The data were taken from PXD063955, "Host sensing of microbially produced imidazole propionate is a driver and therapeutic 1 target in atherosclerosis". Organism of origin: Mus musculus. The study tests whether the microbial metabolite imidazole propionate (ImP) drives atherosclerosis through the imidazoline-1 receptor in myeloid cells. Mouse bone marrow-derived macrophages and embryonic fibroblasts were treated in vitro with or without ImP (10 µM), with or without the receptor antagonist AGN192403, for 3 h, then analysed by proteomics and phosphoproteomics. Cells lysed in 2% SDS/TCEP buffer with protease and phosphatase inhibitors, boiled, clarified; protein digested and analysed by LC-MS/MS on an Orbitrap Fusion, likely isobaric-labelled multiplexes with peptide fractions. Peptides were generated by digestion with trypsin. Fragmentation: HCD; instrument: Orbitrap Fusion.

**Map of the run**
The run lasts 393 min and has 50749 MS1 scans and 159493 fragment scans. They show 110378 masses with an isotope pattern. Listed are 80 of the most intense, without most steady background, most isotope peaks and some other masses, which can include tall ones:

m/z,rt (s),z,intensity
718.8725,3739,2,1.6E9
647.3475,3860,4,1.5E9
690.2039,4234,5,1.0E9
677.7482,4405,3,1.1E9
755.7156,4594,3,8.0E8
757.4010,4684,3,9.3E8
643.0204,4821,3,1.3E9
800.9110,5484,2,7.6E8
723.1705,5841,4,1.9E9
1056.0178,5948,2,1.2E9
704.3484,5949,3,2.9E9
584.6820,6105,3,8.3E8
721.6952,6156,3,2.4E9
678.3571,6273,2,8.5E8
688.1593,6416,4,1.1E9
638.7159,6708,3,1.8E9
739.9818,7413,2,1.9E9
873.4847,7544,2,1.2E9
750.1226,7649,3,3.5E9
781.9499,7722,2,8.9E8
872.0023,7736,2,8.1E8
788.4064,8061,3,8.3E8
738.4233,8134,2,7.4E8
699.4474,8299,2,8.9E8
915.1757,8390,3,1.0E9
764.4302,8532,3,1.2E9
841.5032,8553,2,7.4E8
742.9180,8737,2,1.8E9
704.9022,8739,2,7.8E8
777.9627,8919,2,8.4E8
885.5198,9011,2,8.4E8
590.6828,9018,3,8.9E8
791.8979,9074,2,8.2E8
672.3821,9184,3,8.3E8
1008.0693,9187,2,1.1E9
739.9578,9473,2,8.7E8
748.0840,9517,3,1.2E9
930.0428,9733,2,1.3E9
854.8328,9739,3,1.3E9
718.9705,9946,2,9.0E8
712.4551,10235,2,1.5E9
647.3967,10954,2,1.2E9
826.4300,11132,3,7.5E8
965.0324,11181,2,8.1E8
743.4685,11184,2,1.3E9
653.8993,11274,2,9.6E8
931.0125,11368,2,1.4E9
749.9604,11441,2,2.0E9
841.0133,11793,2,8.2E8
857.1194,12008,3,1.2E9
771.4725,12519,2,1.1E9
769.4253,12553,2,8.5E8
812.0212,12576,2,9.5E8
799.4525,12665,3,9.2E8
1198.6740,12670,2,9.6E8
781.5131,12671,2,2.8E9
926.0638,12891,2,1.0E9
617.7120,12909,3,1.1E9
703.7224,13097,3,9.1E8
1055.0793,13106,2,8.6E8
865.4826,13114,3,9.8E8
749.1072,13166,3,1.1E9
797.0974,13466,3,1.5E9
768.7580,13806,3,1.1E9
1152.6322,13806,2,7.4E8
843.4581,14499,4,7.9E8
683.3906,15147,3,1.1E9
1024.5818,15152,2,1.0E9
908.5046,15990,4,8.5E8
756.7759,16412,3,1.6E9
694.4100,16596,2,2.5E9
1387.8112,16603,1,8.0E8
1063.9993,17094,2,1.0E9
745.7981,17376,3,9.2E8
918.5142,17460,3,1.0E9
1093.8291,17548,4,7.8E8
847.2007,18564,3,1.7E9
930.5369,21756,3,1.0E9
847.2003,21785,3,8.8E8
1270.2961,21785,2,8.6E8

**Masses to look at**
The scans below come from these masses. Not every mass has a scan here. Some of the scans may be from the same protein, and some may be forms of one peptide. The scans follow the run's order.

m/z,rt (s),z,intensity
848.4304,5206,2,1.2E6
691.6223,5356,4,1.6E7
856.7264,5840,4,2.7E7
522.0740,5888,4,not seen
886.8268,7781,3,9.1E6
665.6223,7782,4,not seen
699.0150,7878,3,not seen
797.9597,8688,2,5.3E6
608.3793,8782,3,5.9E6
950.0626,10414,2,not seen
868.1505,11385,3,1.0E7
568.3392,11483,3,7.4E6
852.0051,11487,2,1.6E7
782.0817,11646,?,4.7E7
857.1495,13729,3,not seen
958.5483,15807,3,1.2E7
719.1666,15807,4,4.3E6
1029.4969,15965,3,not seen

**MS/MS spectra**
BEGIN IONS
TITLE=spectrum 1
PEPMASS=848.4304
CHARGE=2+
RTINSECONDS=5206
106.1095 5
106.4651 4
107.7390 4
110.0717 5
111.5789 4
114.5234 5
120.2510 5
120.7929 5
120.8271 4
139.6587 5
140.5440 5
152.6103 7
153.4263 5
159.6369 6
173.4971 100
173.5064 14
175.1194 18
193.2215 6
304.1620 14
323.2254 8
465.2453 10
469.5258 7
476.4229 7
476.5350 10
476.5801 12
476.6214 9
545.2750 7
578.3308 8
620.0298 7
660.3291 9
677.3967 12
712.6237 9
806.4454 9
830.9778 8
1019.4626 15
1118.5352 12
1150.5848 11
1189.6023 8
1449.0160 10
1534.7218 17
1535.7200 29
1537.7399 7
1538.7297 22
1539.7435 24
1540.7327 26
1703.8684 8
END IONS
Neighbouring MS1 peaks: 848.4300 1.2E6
Match: [+304.2071]-C[+57.0215]IVETENLEER
Confidence: 0.99
Ions assigned: 175.12 y1 | 1019.46 y8 | 304.16 y2 | 677.40 b3 | 1118.54 y9 | 1150.58 b7 | 465.25 b1 | 660.33 y5 | 806.45 b4 | 578.33 b2

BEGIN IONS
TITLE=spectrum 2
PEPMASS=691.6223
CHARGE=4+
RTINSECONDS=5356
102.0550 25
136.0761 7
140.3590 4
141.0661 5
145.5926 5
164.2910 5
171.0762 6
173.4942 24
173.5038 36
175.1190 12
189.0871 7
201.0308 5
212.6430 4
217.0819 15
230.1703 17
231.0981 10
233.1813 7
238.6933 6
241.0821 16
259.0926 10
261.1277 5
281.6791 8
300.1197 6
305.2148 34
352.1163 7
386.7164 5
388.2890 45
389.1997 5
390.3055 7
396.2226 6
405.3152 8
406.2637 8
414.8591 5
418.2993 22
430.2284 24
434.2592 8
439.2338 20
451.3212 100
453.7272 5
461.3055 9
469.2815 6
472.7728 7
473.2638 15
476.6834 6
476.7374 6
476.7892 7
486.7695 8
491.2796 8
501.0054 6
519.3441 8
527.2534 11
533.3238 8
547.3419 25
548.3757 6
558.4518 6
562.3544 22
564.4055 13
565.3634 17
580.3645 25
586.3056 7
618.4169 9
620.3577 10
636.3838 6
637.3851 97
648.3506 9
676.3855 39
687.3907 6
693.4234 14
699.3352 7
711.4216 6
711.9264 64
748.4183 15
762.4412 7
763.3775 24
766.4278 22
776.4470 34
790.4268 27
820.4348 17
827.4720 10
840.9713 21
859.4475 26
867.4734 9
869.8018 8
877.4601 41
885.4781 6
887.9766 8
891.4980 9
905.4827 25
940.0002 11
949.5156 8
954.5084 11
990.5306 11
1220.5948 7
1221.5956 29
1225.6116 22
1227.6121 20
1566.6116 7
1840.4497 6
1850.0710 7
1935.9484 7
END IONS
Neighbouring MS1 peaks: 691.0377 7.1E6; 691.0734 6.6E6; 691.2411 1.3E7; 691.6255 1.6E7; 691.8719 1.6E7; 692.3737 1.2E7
Match: [+304.2071]-IEENSLK[+304.2071]EEESTEGEK[+304.2071]
Confidence: 0.99
Ions assigned: 451.32 y1 | 637.39 y3 | 711.93 b7++ | 877.46 b5 | 676.39 b3 | 776.45 b8++ | 305.21 tag ion | 790.43 b4 | 859.45 b5-H2O | 547.34 b2 | 102.06 E immonium | 580.36 y2 | 905.48 b10++ | 562.35 y2-H2O | 766.43 y4 | 418.30 b1 | 840.97 b9++ | 820.43 internal K[+304.2071]EEE | 241.08 internal EE-H2O | 217.08 internal ES | 748.42 y4-H2O | 940.00 b11-H2O++ | 954.51 y6 | 231.10 internal TE | 259.09 internal EE | 620.36 y3-NH3 | 867.47 y5 | 281.68 y2-H2O++ | 519.34 a2 | 390.31 a1 | 189.09 internal ST | 171.08 internal ST-H2O

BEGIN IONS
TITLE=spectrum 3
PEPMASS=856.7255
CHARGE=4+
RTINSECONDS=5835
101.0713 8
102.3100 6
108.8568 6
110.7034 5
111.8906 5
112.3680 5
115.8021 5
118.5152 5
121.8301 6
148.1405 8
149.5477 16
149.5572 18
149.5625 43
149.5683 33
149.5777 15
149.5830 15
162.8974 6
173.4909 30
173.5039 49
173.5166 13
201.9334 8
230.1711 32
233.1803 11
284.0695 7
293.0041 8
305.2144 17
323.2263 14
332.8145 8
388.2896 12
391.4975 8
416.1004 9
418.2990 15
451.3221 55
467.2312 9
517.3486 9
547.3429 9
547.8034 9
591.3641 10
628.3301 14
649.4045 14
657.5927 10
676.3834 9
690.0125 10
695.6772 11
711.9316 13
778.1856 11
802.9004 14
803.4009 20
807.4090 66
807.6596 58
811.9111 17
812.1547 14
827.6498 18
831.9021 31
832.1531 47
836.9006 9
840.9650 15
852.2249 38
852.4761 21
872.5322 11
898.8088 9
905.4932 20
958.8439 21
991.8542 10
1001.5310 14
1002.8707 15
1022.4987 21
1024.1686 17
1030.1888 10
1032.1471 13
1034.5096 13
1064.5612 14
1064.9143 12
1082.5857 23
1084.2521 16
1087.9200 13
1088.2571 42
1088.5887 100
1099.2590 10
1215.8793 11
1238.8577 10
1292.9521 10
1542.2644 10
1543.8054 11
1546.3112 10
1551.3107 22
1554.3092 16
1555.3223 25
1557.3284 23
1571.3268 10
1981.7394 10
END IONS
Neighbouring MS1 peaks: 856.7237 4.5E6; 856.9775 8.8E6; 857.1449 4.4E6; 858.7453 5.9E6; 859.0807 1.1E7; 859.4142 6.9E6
Against scan 2, the neutral mass is about 660.41 Da heavier. Recurring here: scan 2's b1, b2, b3, b7++, b9++, b10++ and y1.
Match: [+304.2071]-IEENSLK[+304.2071]EEESTEGEK[+304.2071]EVK[+304.2071]
Confidence: 0.99
Ions assigned: 451.32 y1 | 852.22 prec-H2O++++ | 958.84 b17+++ | 852.48 prec-NH3++++ | 905.49 b10++ | 305.21 tag ion | 840.97 b9++ | 418.30 b1 | 1002.87 y18+++ | 649.40 y6++ | 1001.53 y12++ | 711.93 b7++ | 991.85 b18+++ | 547.34 b2 | 676.38 b3

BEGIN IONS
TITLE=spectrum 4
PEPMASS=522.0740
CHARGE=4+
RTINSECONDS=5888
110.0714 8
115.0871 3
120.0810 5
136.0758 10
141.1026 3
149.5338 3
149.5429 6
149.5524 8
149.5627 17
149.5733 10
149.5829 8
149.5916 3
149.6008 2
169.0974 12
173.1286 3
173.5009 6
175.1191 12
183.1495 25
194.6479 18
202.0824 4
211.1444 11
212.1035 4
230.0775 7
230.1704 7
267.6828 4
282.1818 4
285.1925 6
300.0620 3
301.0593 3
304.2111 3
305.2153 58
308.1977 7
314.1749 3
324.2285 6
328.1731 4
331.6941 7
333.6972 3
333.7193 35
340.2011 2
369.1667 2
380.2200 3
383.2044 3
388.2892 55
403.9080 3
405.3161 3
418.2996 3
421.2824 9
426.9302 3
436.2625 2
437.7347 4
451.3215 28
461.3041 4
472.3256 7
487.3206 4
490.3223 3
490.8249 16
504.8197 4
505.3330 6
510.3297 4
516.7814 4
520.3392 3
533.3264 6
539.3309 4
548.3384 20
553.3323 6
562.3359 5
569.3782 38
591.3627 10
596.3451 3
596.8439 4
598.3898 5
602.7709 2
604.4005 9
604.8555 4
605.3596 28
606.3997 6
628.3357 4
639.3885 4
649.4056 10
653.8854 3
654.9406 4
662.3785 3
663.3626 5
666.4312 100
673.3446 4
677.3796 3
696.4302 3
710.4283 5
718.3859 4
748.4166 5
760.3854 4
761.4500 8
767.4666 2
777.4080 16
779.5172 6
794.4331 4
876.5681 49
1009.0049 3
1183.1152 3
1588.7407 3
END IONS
Match: NDK[+304.2071]DK[+304.2071]PLPPLLAR
Confidence: 0.99
Ions assigned: 666.43 y6 | 305.22 tag ion | 876.57 y8 | 569.38 y5 | 333.72 y6++ | 605.36 b5++ | 777.41 b4 | 175.12 y1 | 649.41 y6-NH3 | 421.28 internal LPPL | 331.69 b3++ | 308.20 internal PLP | 230.08 b2 | 472.33 y4 | 285.19 y5++ | 324.23 internal PLL | 779.52 y7 | 663.36 internal DK[+304.2071]D | 710.43 b7++ | 596.84 b5-NH3++ | 760.39 b4-NH3 | 202.08 a2 | 654.94 y9++ | 662.38 b3 | 403.91 b5+++ | 653.89 b6++ | 436.26 b6+++

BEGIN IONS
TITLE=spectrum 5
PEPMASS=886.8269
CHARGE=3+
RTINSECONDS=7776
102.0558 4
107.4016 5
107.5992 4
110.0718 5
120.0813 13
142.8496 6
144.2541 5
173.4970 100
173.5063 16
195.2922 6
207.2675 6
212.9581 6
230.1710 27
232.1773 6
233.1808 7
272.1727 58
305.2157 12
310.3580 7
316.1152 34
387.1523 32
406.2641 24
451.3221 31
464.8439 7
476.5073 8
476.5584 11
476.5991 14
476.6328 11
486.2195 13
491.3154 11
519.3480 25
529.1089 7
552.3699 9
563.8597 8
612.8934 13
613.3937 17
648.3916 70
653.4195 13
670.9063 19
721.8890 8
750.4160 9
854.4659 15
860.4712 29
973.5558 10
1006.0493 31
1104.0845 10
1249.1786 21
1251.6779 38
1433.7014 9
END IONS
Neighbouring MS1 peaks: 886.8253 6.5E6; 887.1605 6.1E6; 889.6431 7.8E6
Match: [+304.2071]-TLEPDLTEDDVENK[+304.2071]K[+304.2071]
Confidence: 0.99
Ions assigned: 648.39 b3 | 1006.05 y12++ | 451.32 y1 | 860.47 b5 | 519.35 b2 | 406.26 b1 | 670.91 y6++ | 613.39 y5++ | 305.22 tag ion | 973.56 b6 | 1433.70 b10 | 563.86 y4++ | 102.06 E immonium

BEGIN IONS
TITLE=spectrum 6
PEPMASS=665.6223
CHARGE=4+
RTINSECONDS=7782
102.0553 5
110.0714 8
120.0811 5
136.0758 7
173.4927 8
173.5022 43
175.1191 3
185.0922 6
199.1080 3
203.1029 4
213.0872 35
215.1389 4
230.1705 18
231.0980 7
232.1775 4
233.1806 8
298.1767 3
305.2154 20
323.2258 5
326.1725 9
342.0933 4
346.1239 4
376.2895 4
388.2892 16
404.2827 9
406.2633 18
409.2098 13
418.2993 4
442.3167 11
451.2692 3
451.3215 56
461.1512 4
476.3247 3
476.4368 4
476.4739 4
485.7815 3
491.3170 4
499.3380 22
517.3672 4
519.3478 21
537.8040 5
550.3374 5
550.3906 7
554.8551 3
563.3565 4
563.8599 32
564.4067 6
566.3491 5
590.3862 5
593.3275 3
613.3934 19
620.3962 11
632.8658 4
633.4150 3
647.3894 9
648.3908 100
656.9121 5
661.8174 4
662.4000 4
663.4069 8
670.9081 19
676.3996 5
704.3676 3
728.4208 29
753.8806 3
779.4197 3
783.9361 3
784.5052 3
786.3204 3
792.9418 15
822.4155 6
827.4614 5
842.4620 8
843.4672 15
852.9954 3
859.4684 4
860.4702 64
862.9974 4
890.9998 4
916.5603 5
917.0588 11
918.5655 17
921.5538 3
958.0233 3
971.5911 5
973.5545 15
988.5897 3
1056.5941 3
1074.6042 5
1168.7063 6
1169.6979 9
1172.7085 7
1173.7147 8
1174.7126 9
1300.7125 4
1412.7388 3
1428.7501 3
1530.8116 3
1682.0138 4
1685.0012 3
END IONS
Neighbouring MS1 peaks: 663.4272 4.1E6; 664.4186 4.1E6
Match: [+304.2071]-TLEPDLTEDDVENK[+304.2071]K[+304.2071] via the M+1 peak
Confidence: 0.99
Ions assigned: 648.39 b3 | 860.47 b5 | 451.32 y1 | 213.09 internal PD | 563.86 y4++ | 728.42 y7++ | 499.34 y3++ | 519.35 b2 | 305.22 tag ion | 670.91 y6++ | 613.39 y5++ | 406.26 b1 | 792.94 y8++ | 843.47 y9++ | 973.55 b6 | 620.40 a3 | 442.32 y2++ | 326.17 internal PDL | 842.46 b5-H2O | 231.10 internal TE | 185.09 internal PD-CO | 1074.60 b7 | 676.40 internal ENK[+304.2071] | 102.06 E immonium | 461.15 internal TEDD | 891.00 y10-H2O++ | 215.14 internal LT | 203.10 internal TE-CO | 662.40 y6-NH3++ | 346.12 internal TED | 554.86 y4-H2O++ | 1056.59 b7-H2O | 783.94 y8-H2O++

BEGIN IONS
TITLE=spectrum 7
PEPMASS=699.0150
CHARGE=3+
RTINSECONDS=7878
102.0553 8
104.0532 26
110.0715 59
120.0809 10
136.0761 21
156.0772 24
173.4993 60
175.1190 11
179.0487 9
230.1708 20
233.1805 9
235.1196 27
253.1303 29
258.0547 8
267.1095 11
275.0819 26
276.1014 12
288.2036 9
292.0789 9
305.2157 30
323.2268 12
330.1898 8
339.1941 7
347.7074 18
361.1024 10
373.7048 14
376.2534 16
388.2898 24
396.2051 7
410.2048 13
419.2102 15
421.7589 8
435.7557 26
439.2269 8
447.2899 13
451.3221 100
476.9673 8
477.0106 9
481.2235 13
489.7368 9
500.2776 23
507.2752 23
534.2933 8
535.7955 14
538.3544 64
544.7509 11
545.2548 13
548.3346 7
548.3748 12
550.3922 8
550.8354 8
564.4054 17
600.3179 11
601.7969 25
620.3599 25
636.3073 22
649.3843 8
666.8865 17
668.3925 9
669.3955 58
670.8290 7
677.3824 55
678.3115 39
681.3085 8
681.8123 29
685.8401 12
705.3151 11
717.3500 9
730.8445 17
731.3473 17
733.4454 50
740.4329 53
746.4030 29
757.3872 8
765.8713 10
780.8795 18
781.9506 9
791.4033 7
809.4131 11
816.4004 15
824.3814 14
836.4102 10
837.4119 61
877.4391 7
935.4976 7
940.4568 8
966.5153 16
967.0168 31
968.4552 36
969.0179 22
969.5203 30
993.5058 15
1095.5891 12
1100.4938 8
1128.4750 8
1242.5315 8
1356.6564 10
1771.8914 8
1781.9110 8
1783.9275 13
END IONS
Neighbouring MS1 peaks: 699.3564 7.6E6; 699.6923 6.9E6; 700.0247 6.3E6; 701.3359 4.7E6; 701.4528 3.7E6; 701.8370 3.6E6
Match: [+304.2071]-AATEC[+57.0215]MC[+57.0215]NLAMSK[+304.2071]
Confidence: 0.99
Ions assigned: 451.32 y1 | 538.35 y2 | 837.41 b5 | 669.40 y3 | 677.38 b4 | 740.43 y4 | 968.46 b6 | 305.22 tag ion | 104.05 M immonium | 376.25 b1 | 447.29 b2 | 809.41 a5 | 649.38 a4 | 1242.53 b8 | 102.06 E immonium | 940.46 a6 | 548.33 b3

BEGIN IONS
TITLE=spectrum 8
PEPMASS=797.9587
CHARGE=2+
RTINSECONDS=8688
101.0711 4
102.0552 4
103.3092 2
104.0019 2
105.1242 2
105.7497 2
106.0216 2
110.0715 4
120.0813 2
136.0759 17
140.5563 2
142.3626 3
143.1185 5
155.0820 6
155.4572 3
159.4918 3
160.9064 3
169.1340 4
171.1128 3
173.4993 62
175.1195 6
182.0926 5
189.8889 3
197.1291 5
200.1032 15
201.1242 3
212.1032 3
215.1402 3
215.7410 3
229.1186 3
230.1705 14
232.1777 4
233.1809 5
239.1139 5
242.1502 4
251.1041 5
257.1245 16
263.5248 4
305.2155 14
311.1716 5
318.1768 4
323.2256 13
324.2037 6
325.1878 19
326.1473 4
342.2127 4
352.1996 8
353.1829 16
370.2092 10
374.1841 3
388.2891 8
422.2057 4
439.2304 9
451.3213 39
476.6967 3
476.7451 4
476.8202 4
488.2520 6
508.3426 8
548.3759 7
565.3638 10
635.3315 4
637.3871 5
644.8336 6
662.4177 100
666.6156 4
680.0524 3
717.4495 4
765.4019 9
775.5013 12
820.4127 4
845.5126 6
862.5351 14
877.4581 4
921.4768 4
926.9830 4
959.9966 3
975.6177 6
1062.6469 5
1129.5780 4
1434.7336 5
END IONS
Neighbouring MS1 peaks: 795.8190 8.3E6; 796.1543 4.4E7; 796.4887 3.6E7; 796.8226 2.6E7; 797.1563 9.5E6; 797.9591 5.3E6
Match: QAGLYSISLPNK[+304.2071]
Confidence: 0.99
Ions assigned: 662.42 y3 | 451.32 y1 | 325.19 internal LPN | 136.08 Y immonium | 353.18 b4-NH3 | 257.12 b3 | 200.10 b2 | 305.22 tag ion | 862.54 y5 | 775.50 y4 | 565.36 y2 | 370.21 b4 | 352.20 b4-H2O | 975.62 y6 | 845.51 y5-NH3 | 1062.65 y7 | 239.11 b3-H2O | 251.10 internal YS | 143.12 internal GL-CO | 182.09 b2-H2O | 101.07 a1 | 342.21 a4 | 242.15 internal AGL | 201.12 internal SI | 171.11 internal GL | 212.10 internal PN

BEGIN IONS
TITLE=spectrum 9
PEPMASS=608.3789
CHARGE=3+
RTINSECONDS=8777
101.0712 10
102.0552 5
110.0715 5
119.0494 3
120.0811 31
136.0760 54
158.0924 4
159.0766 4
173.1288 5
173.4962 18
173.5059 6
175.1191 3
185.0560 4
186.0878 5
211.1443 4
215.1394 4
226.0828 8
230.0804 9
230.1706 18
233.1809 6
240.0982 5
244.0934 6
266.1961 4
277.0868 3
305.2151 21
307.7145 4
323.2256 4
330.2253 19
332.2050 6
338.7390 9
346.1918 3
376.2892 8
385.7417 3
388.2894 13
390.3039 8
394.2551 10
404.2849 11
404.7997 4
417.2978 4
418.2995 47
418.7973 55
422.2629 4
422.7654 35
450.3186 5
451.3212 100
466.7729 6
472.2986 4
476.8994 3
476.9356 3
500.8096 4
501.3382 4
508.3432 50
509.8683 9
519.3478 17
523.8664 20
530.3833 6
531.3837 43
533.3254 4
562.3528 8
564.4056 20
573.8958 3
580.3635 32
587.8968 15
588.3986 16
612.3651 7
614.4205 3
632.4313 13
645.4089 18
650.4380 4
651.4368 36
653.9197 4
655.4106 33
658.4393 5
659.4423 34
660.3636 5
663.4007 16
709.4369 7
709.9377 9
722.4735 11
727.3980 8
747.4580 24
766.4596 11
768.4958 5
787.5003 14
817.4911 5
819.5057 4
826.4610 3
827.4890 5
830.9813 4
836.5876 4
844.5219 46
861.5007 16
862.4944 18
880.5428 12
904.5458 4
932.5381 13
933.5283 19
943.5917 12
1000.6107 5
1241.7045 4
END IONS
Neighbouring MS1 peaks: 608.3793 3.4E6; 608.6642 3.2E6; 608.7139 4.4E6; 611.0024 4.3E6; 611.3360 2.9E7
Match: [+304.2071]-LLQQGVGTASIK[+304.2071]
Confidence: 0.99
Ions assigned: 451.32 y1 | 418.30 b1 | 844.52 b5 | 531.38 b2 | 651.44 y3 | 659.44 b3 | 305.22 tag ion | 564.41 y2 | 787.50 b4 | 943.59 b6 | 880.54 y6 | 722.47 y4 | 101.07 Q immonium | 390.30 a1 | 1000.61 b7 | 827.49 b5-NH3

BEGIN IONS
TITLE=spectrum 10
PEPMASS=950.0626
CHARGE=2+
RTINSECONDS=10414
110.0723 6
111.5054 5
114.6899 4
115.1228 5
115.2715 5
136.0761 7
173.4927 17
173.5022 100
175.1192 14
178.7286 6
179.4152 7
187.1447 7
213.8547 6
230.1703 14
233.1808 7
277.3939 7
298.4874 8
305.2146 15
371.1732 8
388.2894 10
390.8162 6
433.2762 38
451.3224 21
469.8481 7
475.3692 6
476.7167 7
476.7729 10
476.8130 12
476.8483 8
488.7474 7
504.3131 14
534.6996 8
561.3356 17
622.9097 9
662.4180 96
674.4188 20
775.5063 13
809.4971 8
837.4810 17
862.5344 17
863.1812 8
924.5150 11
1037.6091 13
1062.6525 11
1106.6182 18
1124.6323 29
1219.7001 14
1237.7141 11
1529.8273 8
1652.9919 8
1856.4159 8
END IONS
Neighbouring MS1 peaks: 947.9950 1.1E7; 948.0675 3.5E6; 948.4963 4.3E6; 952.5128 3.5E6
Relative to scan 8, the neutral mass is about 304.21 Da heavier. Recurring here: scan 8's y1, y3, y4, y5 and y7. Moved by the same mass: scan 8's b2 to 504.31, b3 to 561.34, b4 to 674.42.
Match: [+304.2071]-QAGLYSISLPNK[+304.2071]
Confidence: 0.99
Ions assigned: 662.42 y3 | 433.28 b1 | 1124.63 b8 | 451.32 y1 | 674.42 b4 | 1106.62 b8-H2O | 862.53 y5 | 561.34 b3 | 837.48 b5 | 305.21 tag ion | 504.31 b2 | 1219.70 b9-H2O | 1037.61 b7 | 775.51 y4 | 1062.65 y7 | 924.52 b6 | 1237.71 b9 | 136.08 Y immonium

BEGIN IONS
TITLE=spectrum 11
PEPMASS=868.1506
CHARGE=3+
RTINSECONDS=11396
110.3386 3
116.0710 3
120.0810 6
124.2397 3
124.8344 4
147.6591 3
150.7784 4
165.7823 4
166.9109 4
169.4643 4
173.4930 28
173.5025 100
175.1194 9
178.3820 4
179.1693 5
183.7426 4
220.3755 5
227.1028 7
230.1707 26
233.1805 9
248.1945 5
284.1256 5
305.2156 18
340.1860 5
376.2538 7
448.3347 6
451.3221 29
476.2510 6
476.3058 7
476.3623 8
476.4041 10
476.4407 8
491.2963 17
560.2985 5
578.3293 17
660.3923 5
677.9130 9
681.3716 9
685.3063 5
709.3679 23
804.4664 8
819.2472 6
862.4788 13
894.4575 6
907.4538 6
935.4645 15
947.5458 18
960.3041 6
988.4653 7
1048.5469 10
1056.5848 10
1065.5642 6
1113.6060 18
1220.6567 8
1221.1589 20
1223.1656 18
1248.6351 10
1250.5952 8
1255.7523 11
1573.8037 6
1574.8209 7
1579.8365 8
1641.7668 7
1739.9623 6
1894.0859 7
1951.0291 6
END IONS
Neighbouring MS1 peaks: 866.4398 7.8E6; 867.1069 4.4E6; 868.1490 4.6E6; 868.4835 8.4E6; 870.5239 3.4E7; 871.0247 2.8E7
Match: [+304.2071]-WSMPELAEVEENK[+304.2071]K[+304.2071]
Confidence: 0.99
Ions assigned: 451.32 y1 | 709.37 b3 | 305.22 tag ion | 947.55 y11++ | 578.33 b2 | 491.30 b1 | 935.46 b5 | 862.48 prec-NH3+++ | 1255.75 y5 | 1248.64 b8 | 1056.58 y13++ | 1048.55 b6 | 681.37 a3 | 677.91 y6++ | 1894.09 y11 | 340.19 internal PEL

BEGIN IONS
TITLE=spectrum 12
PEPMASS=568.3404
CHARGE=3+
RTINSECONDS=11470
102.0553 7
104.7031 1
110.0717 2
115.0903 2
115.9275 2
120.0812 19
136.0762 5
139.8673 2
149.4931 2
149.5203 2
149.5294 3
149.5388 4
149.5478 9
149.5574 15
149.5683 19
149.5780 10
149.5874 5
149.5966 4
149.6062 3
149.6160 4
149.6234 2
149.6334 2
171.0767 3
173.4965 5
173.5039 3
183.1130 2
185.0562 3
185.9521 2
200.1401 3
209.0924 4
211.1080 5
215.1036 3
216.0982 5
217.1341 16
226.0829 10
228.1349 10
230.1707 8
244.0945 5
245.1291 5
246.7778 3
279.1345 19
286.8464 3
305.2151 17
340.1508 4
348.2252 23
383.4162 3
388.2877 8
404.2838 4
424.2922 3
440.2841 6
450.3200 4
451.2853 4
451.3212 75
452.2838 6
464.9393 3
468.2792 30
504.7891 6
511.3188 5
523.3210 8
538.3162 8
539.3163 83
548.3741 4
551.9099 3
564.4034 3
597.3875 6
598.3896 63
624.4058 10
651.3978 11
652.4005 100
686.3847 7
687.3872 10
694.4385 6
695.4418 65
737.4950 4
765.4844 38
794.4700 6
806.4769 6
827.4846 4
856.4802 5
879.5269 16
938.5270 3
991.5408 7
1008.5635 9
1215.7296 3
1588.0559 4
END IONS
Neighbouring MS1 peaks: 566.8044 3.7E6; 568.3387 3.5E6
Match: [+304.2071]-YAILNEPFK[+304.2071]
Confidence: 0.99
Ions assigned: 652.40 b3 | 539.32 b2 | 451.32 y1 | 695.44 y3 | 598.39 y2 | 765.48 b4 | 468.28 b1 | 348.23 y3++ | 120.08 F immonium | 305.22 tag ion | 879.53 b5 | 217.13 internal PF-CO | 624.41 a3 | 228.13 internal LN | 226.08 internal NE-H2O | 1008.56 b6 | 991.54 b6-NH3 | 102.06 E immonium | 440.28 a1 | 806.48 y4-H2O | 136.08 Y immonium | 245.13 internal PF | 244.09 internal NE | 511.32 a2 | 216.10 internal NE-CO | 737.50 a4 | 938.53 y5 | 200.14 internal LN-CO

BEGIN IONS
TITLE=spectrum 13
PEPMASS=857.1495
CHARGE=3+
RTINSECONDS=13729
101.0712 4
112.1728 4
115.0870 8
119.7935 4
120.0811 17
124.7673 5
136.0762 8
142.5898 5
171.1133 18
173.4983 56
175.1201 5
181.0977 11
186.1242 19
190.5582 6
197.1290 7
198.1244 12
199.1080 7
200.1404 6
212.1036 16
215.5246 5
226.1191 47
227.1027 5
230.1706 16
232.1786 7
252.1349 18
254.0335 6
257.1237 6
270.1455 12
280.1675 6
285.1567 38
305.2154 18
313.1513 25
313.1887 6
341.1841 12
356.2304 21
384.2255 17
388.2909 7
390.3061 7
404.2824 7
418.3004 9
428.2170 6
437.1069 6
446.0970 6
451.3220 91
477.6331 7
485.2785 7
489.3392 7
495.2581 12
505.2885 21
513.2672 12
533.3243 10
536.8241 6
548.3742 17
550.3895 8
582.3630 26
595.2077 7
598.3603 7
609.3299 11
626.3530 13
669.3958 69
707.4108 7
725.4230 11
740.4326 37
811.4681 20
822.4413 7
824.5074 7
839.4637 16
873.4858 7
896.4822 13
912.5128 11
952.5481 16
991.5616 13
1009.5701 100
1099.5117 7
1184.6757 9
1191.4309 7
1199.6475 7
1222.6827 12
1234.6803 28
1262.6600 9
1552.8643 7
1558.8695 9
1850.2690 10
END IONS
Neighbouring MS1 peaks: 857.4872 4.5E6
Match: VANVPNTSLLVNIPQPTAASMK[+304.2071]
Confidence: 0.99
Ions assigned: 1009.57 b10 | 451.32 y1 | 669.40 y3 | 226.12 internal PQ | 285.16 b3 | 740.43 y4 | 1234.68 y9 | 582.36 y2 | 313.15 internal PNT | 505.29 y7++ | 356.23 a4 | 811.47 y5 | 171.11 b2 | 252.13 internal PTA-H2O | 305.22 tag ion | 384.23 b4 | 212.10 internal PN | 626.35 internal PNTSLL | 991.56 b10-H2O | 896.48 b9 | 1222.68 b12 | 495.26 internal PQPTA | 513.27 internal PNTSL | 341.18 internal PTAA | 198.12 internal PQ-CO | 270.15 internal PTA | 609.33 y9-NH3++ | 181.10 internal PT-H2O | 912.51 y6 | 199.11 internal PT | 197.13 internal VP | 428.22 internal PTAAS | 101.07 Q immonium

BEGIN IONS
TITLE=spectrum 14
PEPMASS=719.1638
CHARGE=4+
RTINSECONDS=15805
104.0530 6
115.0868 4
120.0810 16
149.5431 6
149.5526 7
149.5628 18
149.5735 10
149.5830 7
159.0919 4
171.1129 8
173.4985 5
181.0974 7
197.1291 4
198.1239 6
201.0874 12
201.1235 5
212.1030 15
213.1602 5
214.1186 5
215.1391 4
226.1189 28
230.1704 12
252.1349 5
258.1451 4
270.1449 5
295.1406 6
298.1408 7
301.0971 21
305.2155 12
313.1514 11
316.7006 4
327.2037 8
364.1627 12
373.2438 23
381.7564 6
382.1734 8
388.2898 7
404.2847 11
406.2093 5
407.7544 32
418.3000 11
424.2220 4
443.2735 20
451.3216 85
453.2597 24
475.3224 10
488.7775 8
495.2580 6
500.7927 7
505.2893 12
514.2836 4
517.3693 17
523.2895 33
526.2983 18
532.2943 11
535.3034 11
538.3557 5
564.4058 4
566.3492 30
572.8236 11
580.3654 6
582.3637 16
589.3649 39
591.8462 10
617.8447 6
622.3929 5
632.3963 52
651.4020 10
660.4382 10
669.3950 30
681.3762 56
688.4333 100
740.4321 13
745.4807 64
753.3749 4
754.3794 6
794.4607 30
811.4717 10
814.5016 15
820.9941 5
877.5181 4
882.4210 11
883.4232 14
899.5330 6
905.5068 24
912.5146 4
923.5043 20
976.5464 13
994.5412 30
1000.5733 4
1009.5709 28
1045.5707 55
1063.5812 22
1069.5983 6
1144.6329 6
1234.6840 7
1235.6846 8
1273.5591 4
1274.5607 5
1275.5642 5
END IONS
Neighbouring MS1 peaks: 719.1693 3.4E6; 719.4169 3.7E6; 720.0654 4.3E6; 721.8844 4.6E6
Relative to scan 13, the neutral mass is about 304.20 Da heavier. The peaks in common include that scan's y1, y2, y3, y4, y5, y6, y7++ and y9. Moved by the same mass: scan 13's b2 to 475.32, b3 to 589.36, b4 to 688.43.
Match: [+304.2071]-VANVPNTSLLVNIPQPTAASMK[+304.2071]
Confidence: 0.99
Ions assigned: 688.43 b4 | 451.32 y1 | 589.36 b3 | 669.40 y3 | 1009.57 y7 | 582.36 y2 | 740.43 y4 | 505.29 y7++ | 305.22 tag ion | 313.15 internal PNT | 404.28 b1 | 475.32 b2 | 811.47 y5 | 660.44 a4 | 327.20 internal LVN | 1235.68 y21++ | 1234.68 y9 | 899.53 b6 | 495.26 internal PQPTA | 104.05 M immonium | 295.14 internal PNT-H2O | 1069.60 b8-H2O | 617.84 y9++ | 252.13 internal PTA-H2O | 270.14 internal PTA | 424.22 internal PQPT | 912.51 y6 | 1000.57 b7

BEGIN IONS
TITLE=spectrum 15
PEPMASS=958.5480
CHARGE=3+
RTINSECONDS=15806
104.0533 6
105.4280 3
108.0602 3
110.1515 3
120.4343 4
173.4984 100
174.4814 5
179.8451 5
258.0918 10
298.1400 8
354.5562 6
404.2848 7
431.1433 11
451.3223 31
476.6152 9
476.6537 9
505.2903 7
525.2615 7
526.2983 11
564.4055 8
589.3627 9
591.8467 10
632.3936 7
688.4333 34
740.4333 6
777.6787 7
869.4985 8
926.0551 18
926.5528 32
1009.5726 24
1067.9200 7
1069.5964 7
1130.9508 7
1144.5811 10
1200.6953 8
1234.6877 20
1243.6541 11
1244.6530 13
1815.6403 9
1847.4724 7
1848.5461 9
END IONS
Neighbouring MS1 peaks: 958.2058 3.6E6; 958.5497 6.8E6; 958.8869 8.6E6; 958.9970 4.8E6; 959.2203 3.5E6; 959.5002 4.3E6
Same neutral mass as scan 14, in a different charge state and at about the same time. The peaks in common include that scan's b1, b3, b4, y1, y4, y7, y7++ and y9.
Match: [+304.2071]-VANVPNTSLLVNIPQPTAASMK[+304.2071]
Confidence: 0.90
Ions assigned: 688.43 b4 | 451.32 y1 | 1009.57 y7 | 1234.69 y9 | 589.36 b3 | 1200.70 b9 | 1069.60 b8-H2O | 505.29 y7++ | 404.28 b1 | 740.43 y4 | 104.05 M immonium

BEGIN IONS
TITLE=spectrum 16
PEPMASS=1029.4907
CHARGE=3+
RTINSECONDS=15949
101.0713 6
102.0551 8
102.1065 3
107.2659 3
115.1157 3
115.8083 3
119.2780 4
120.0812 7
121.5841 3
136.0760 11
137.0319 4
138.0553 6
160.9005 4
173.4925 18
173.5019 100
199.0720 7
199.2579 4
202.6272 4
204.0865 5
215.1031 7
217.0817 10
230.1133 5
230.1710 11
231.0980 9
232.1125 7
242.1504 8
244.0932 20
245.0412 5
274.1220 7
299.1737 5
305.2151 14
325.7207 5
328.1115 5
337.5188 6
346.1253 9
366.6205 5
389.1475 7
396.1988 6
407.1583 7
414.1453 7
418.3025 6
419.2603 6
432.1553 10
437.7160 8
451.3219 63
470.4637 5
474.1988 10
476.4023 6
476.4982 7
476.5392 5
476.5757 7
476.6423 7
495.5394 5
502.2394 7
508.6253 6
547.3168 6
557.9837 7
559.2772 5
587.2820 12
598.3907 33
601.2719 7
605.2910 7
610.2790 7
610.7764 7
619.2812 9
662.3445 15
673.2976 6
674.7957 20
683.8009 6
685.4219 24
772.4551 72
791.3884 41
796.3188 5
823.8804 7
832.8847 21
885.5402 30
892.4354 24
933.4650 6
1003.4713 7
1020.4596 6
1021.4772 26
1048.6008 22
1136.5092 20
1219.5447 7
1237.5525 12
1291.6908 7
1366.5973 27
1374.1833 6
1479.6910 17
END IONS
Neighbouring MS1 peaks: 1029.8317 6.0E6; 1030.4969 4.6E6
Match: [+304.2071]-NQDETEDTELQGMNEYLSSFK[+304.2071]
Confidence: 0.90
Ions assigned: 772.46 y4 | 451.32 y1 | 791.39 b4 | 598.39 y2 | 885.54 y5 | 1366.60 b9 | 1021.48 b6 | 892.44 b5 | 685.42 y3 | 1048.60 y6 | 1136.51 b7 | 244.09 internal QD | 1479.69 b10 | 662.34 b3 | 305.22 tag ion | 1237.55 b8 | 136.08 Y immonium | 432.16 internal GMNE | 217.08 internal DT | 346.13 internal DET | 231.10 internal ET | 102.06 E immonium | 242.15 internal LQ | 1003.47 b6-H2O | 1291.69 y8 | 199.07 internal DT-H2O | 407.16 internal NEY | 389.15 internal NEY-H2O | 120.08 F immonium | 1219.54 b8-H2O | 101.07 Q immonium | 547.32 b2 | 419.26 b1 | 299.17 internal LQG

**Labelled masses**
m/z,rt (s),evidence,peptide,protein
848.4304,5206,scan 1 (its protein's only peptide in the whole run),[+304.2071]-C[+57.0215]IVETENLEER,Sos1 (rests on one peptide)
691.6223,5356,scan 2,[+304.2071]-IEENSLK[+304.2071]EEESTEGEK[+304.2071],Chd4
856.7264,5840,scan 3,[+304.2071]-IEENSLK[+304.2071]EEESTEGEK[+304.2071]EVK[+304.2071],Chd4
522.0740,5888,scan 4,NDK[+304.2071]DK[+304.2071]PLPPLLAR,Chd4
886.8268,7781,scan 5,[+304.2071]-TLEPDLTEDDVENK[+304.2071]K[+304.2071],Gatad2a
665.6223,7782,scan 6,[+304.2071]-TLEPDLTEDDVENK[+304.2071]K[+304.2071] via the M+1 peak,Gatad2a
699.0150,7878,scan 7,[+304.2071]-AATEC[+57.0215]MC[+57.0215]NLAMSK[+304.2071],Unc45a
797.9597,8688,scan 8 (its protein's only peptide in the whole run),QAGLYSISLPNK[+304.2071],Hacd2 (rests on one peptide)
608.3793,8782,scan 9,[+304.2071]-LLQQGVGTASIK[+304.2071],Gatad2a
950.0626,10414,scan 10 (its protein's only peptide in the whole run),[+304.2071]-QAGLYSISLPNK[+304.2071],Hacd2 (rests on one peptide)
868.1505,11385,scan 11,[+304.2071]-WSMPELAEVEENK[+304.2071]K[+304.2071],Chd4
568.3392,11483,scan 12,[+304.2071]-YAILNEPFK[+304.2071],Chd4
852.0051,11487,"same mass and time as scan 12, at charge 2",[+304.2071]-YAILNEPFK[+304.2071],Chd4
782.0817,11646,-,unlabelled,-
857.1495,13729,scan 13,VANVPNTSLLVNIPQPTAASMK[+304.2071],Gatad2a
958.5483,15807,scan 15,[+304.2071]-VANVPNTSLLVNIPQPTAASMK[+304.2071],Gatad2a
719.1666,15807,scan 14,[+304.2071]-VANVPNTSLLVNIPQPTAASMK[+304.2071],Gatad2a
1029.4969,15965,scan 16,[+304.2071]-NQDETEDTELQGMNEYLSSFK[+304.2071],Chd4

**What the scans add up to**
- Scans 2, 3, 4, 11, 12 and 16: 6 peptides of Chromodomain-helicase-DNA-binding protein 4 (Chd4, Q6PDQ2). These scans cover residues 1254-1274, 1387-1399, 1509-1522, 1559-1577 and 1761-1769 of its 1915 residues.
- Scans 5, 6, 9, 13, 14 and 15: 3 peptides of Transcriptional repressor p66 alpha (Gatad2a, Q8CHY6). These scans cover residues 14-28, 289-310 and 474-485 of its 629 residues.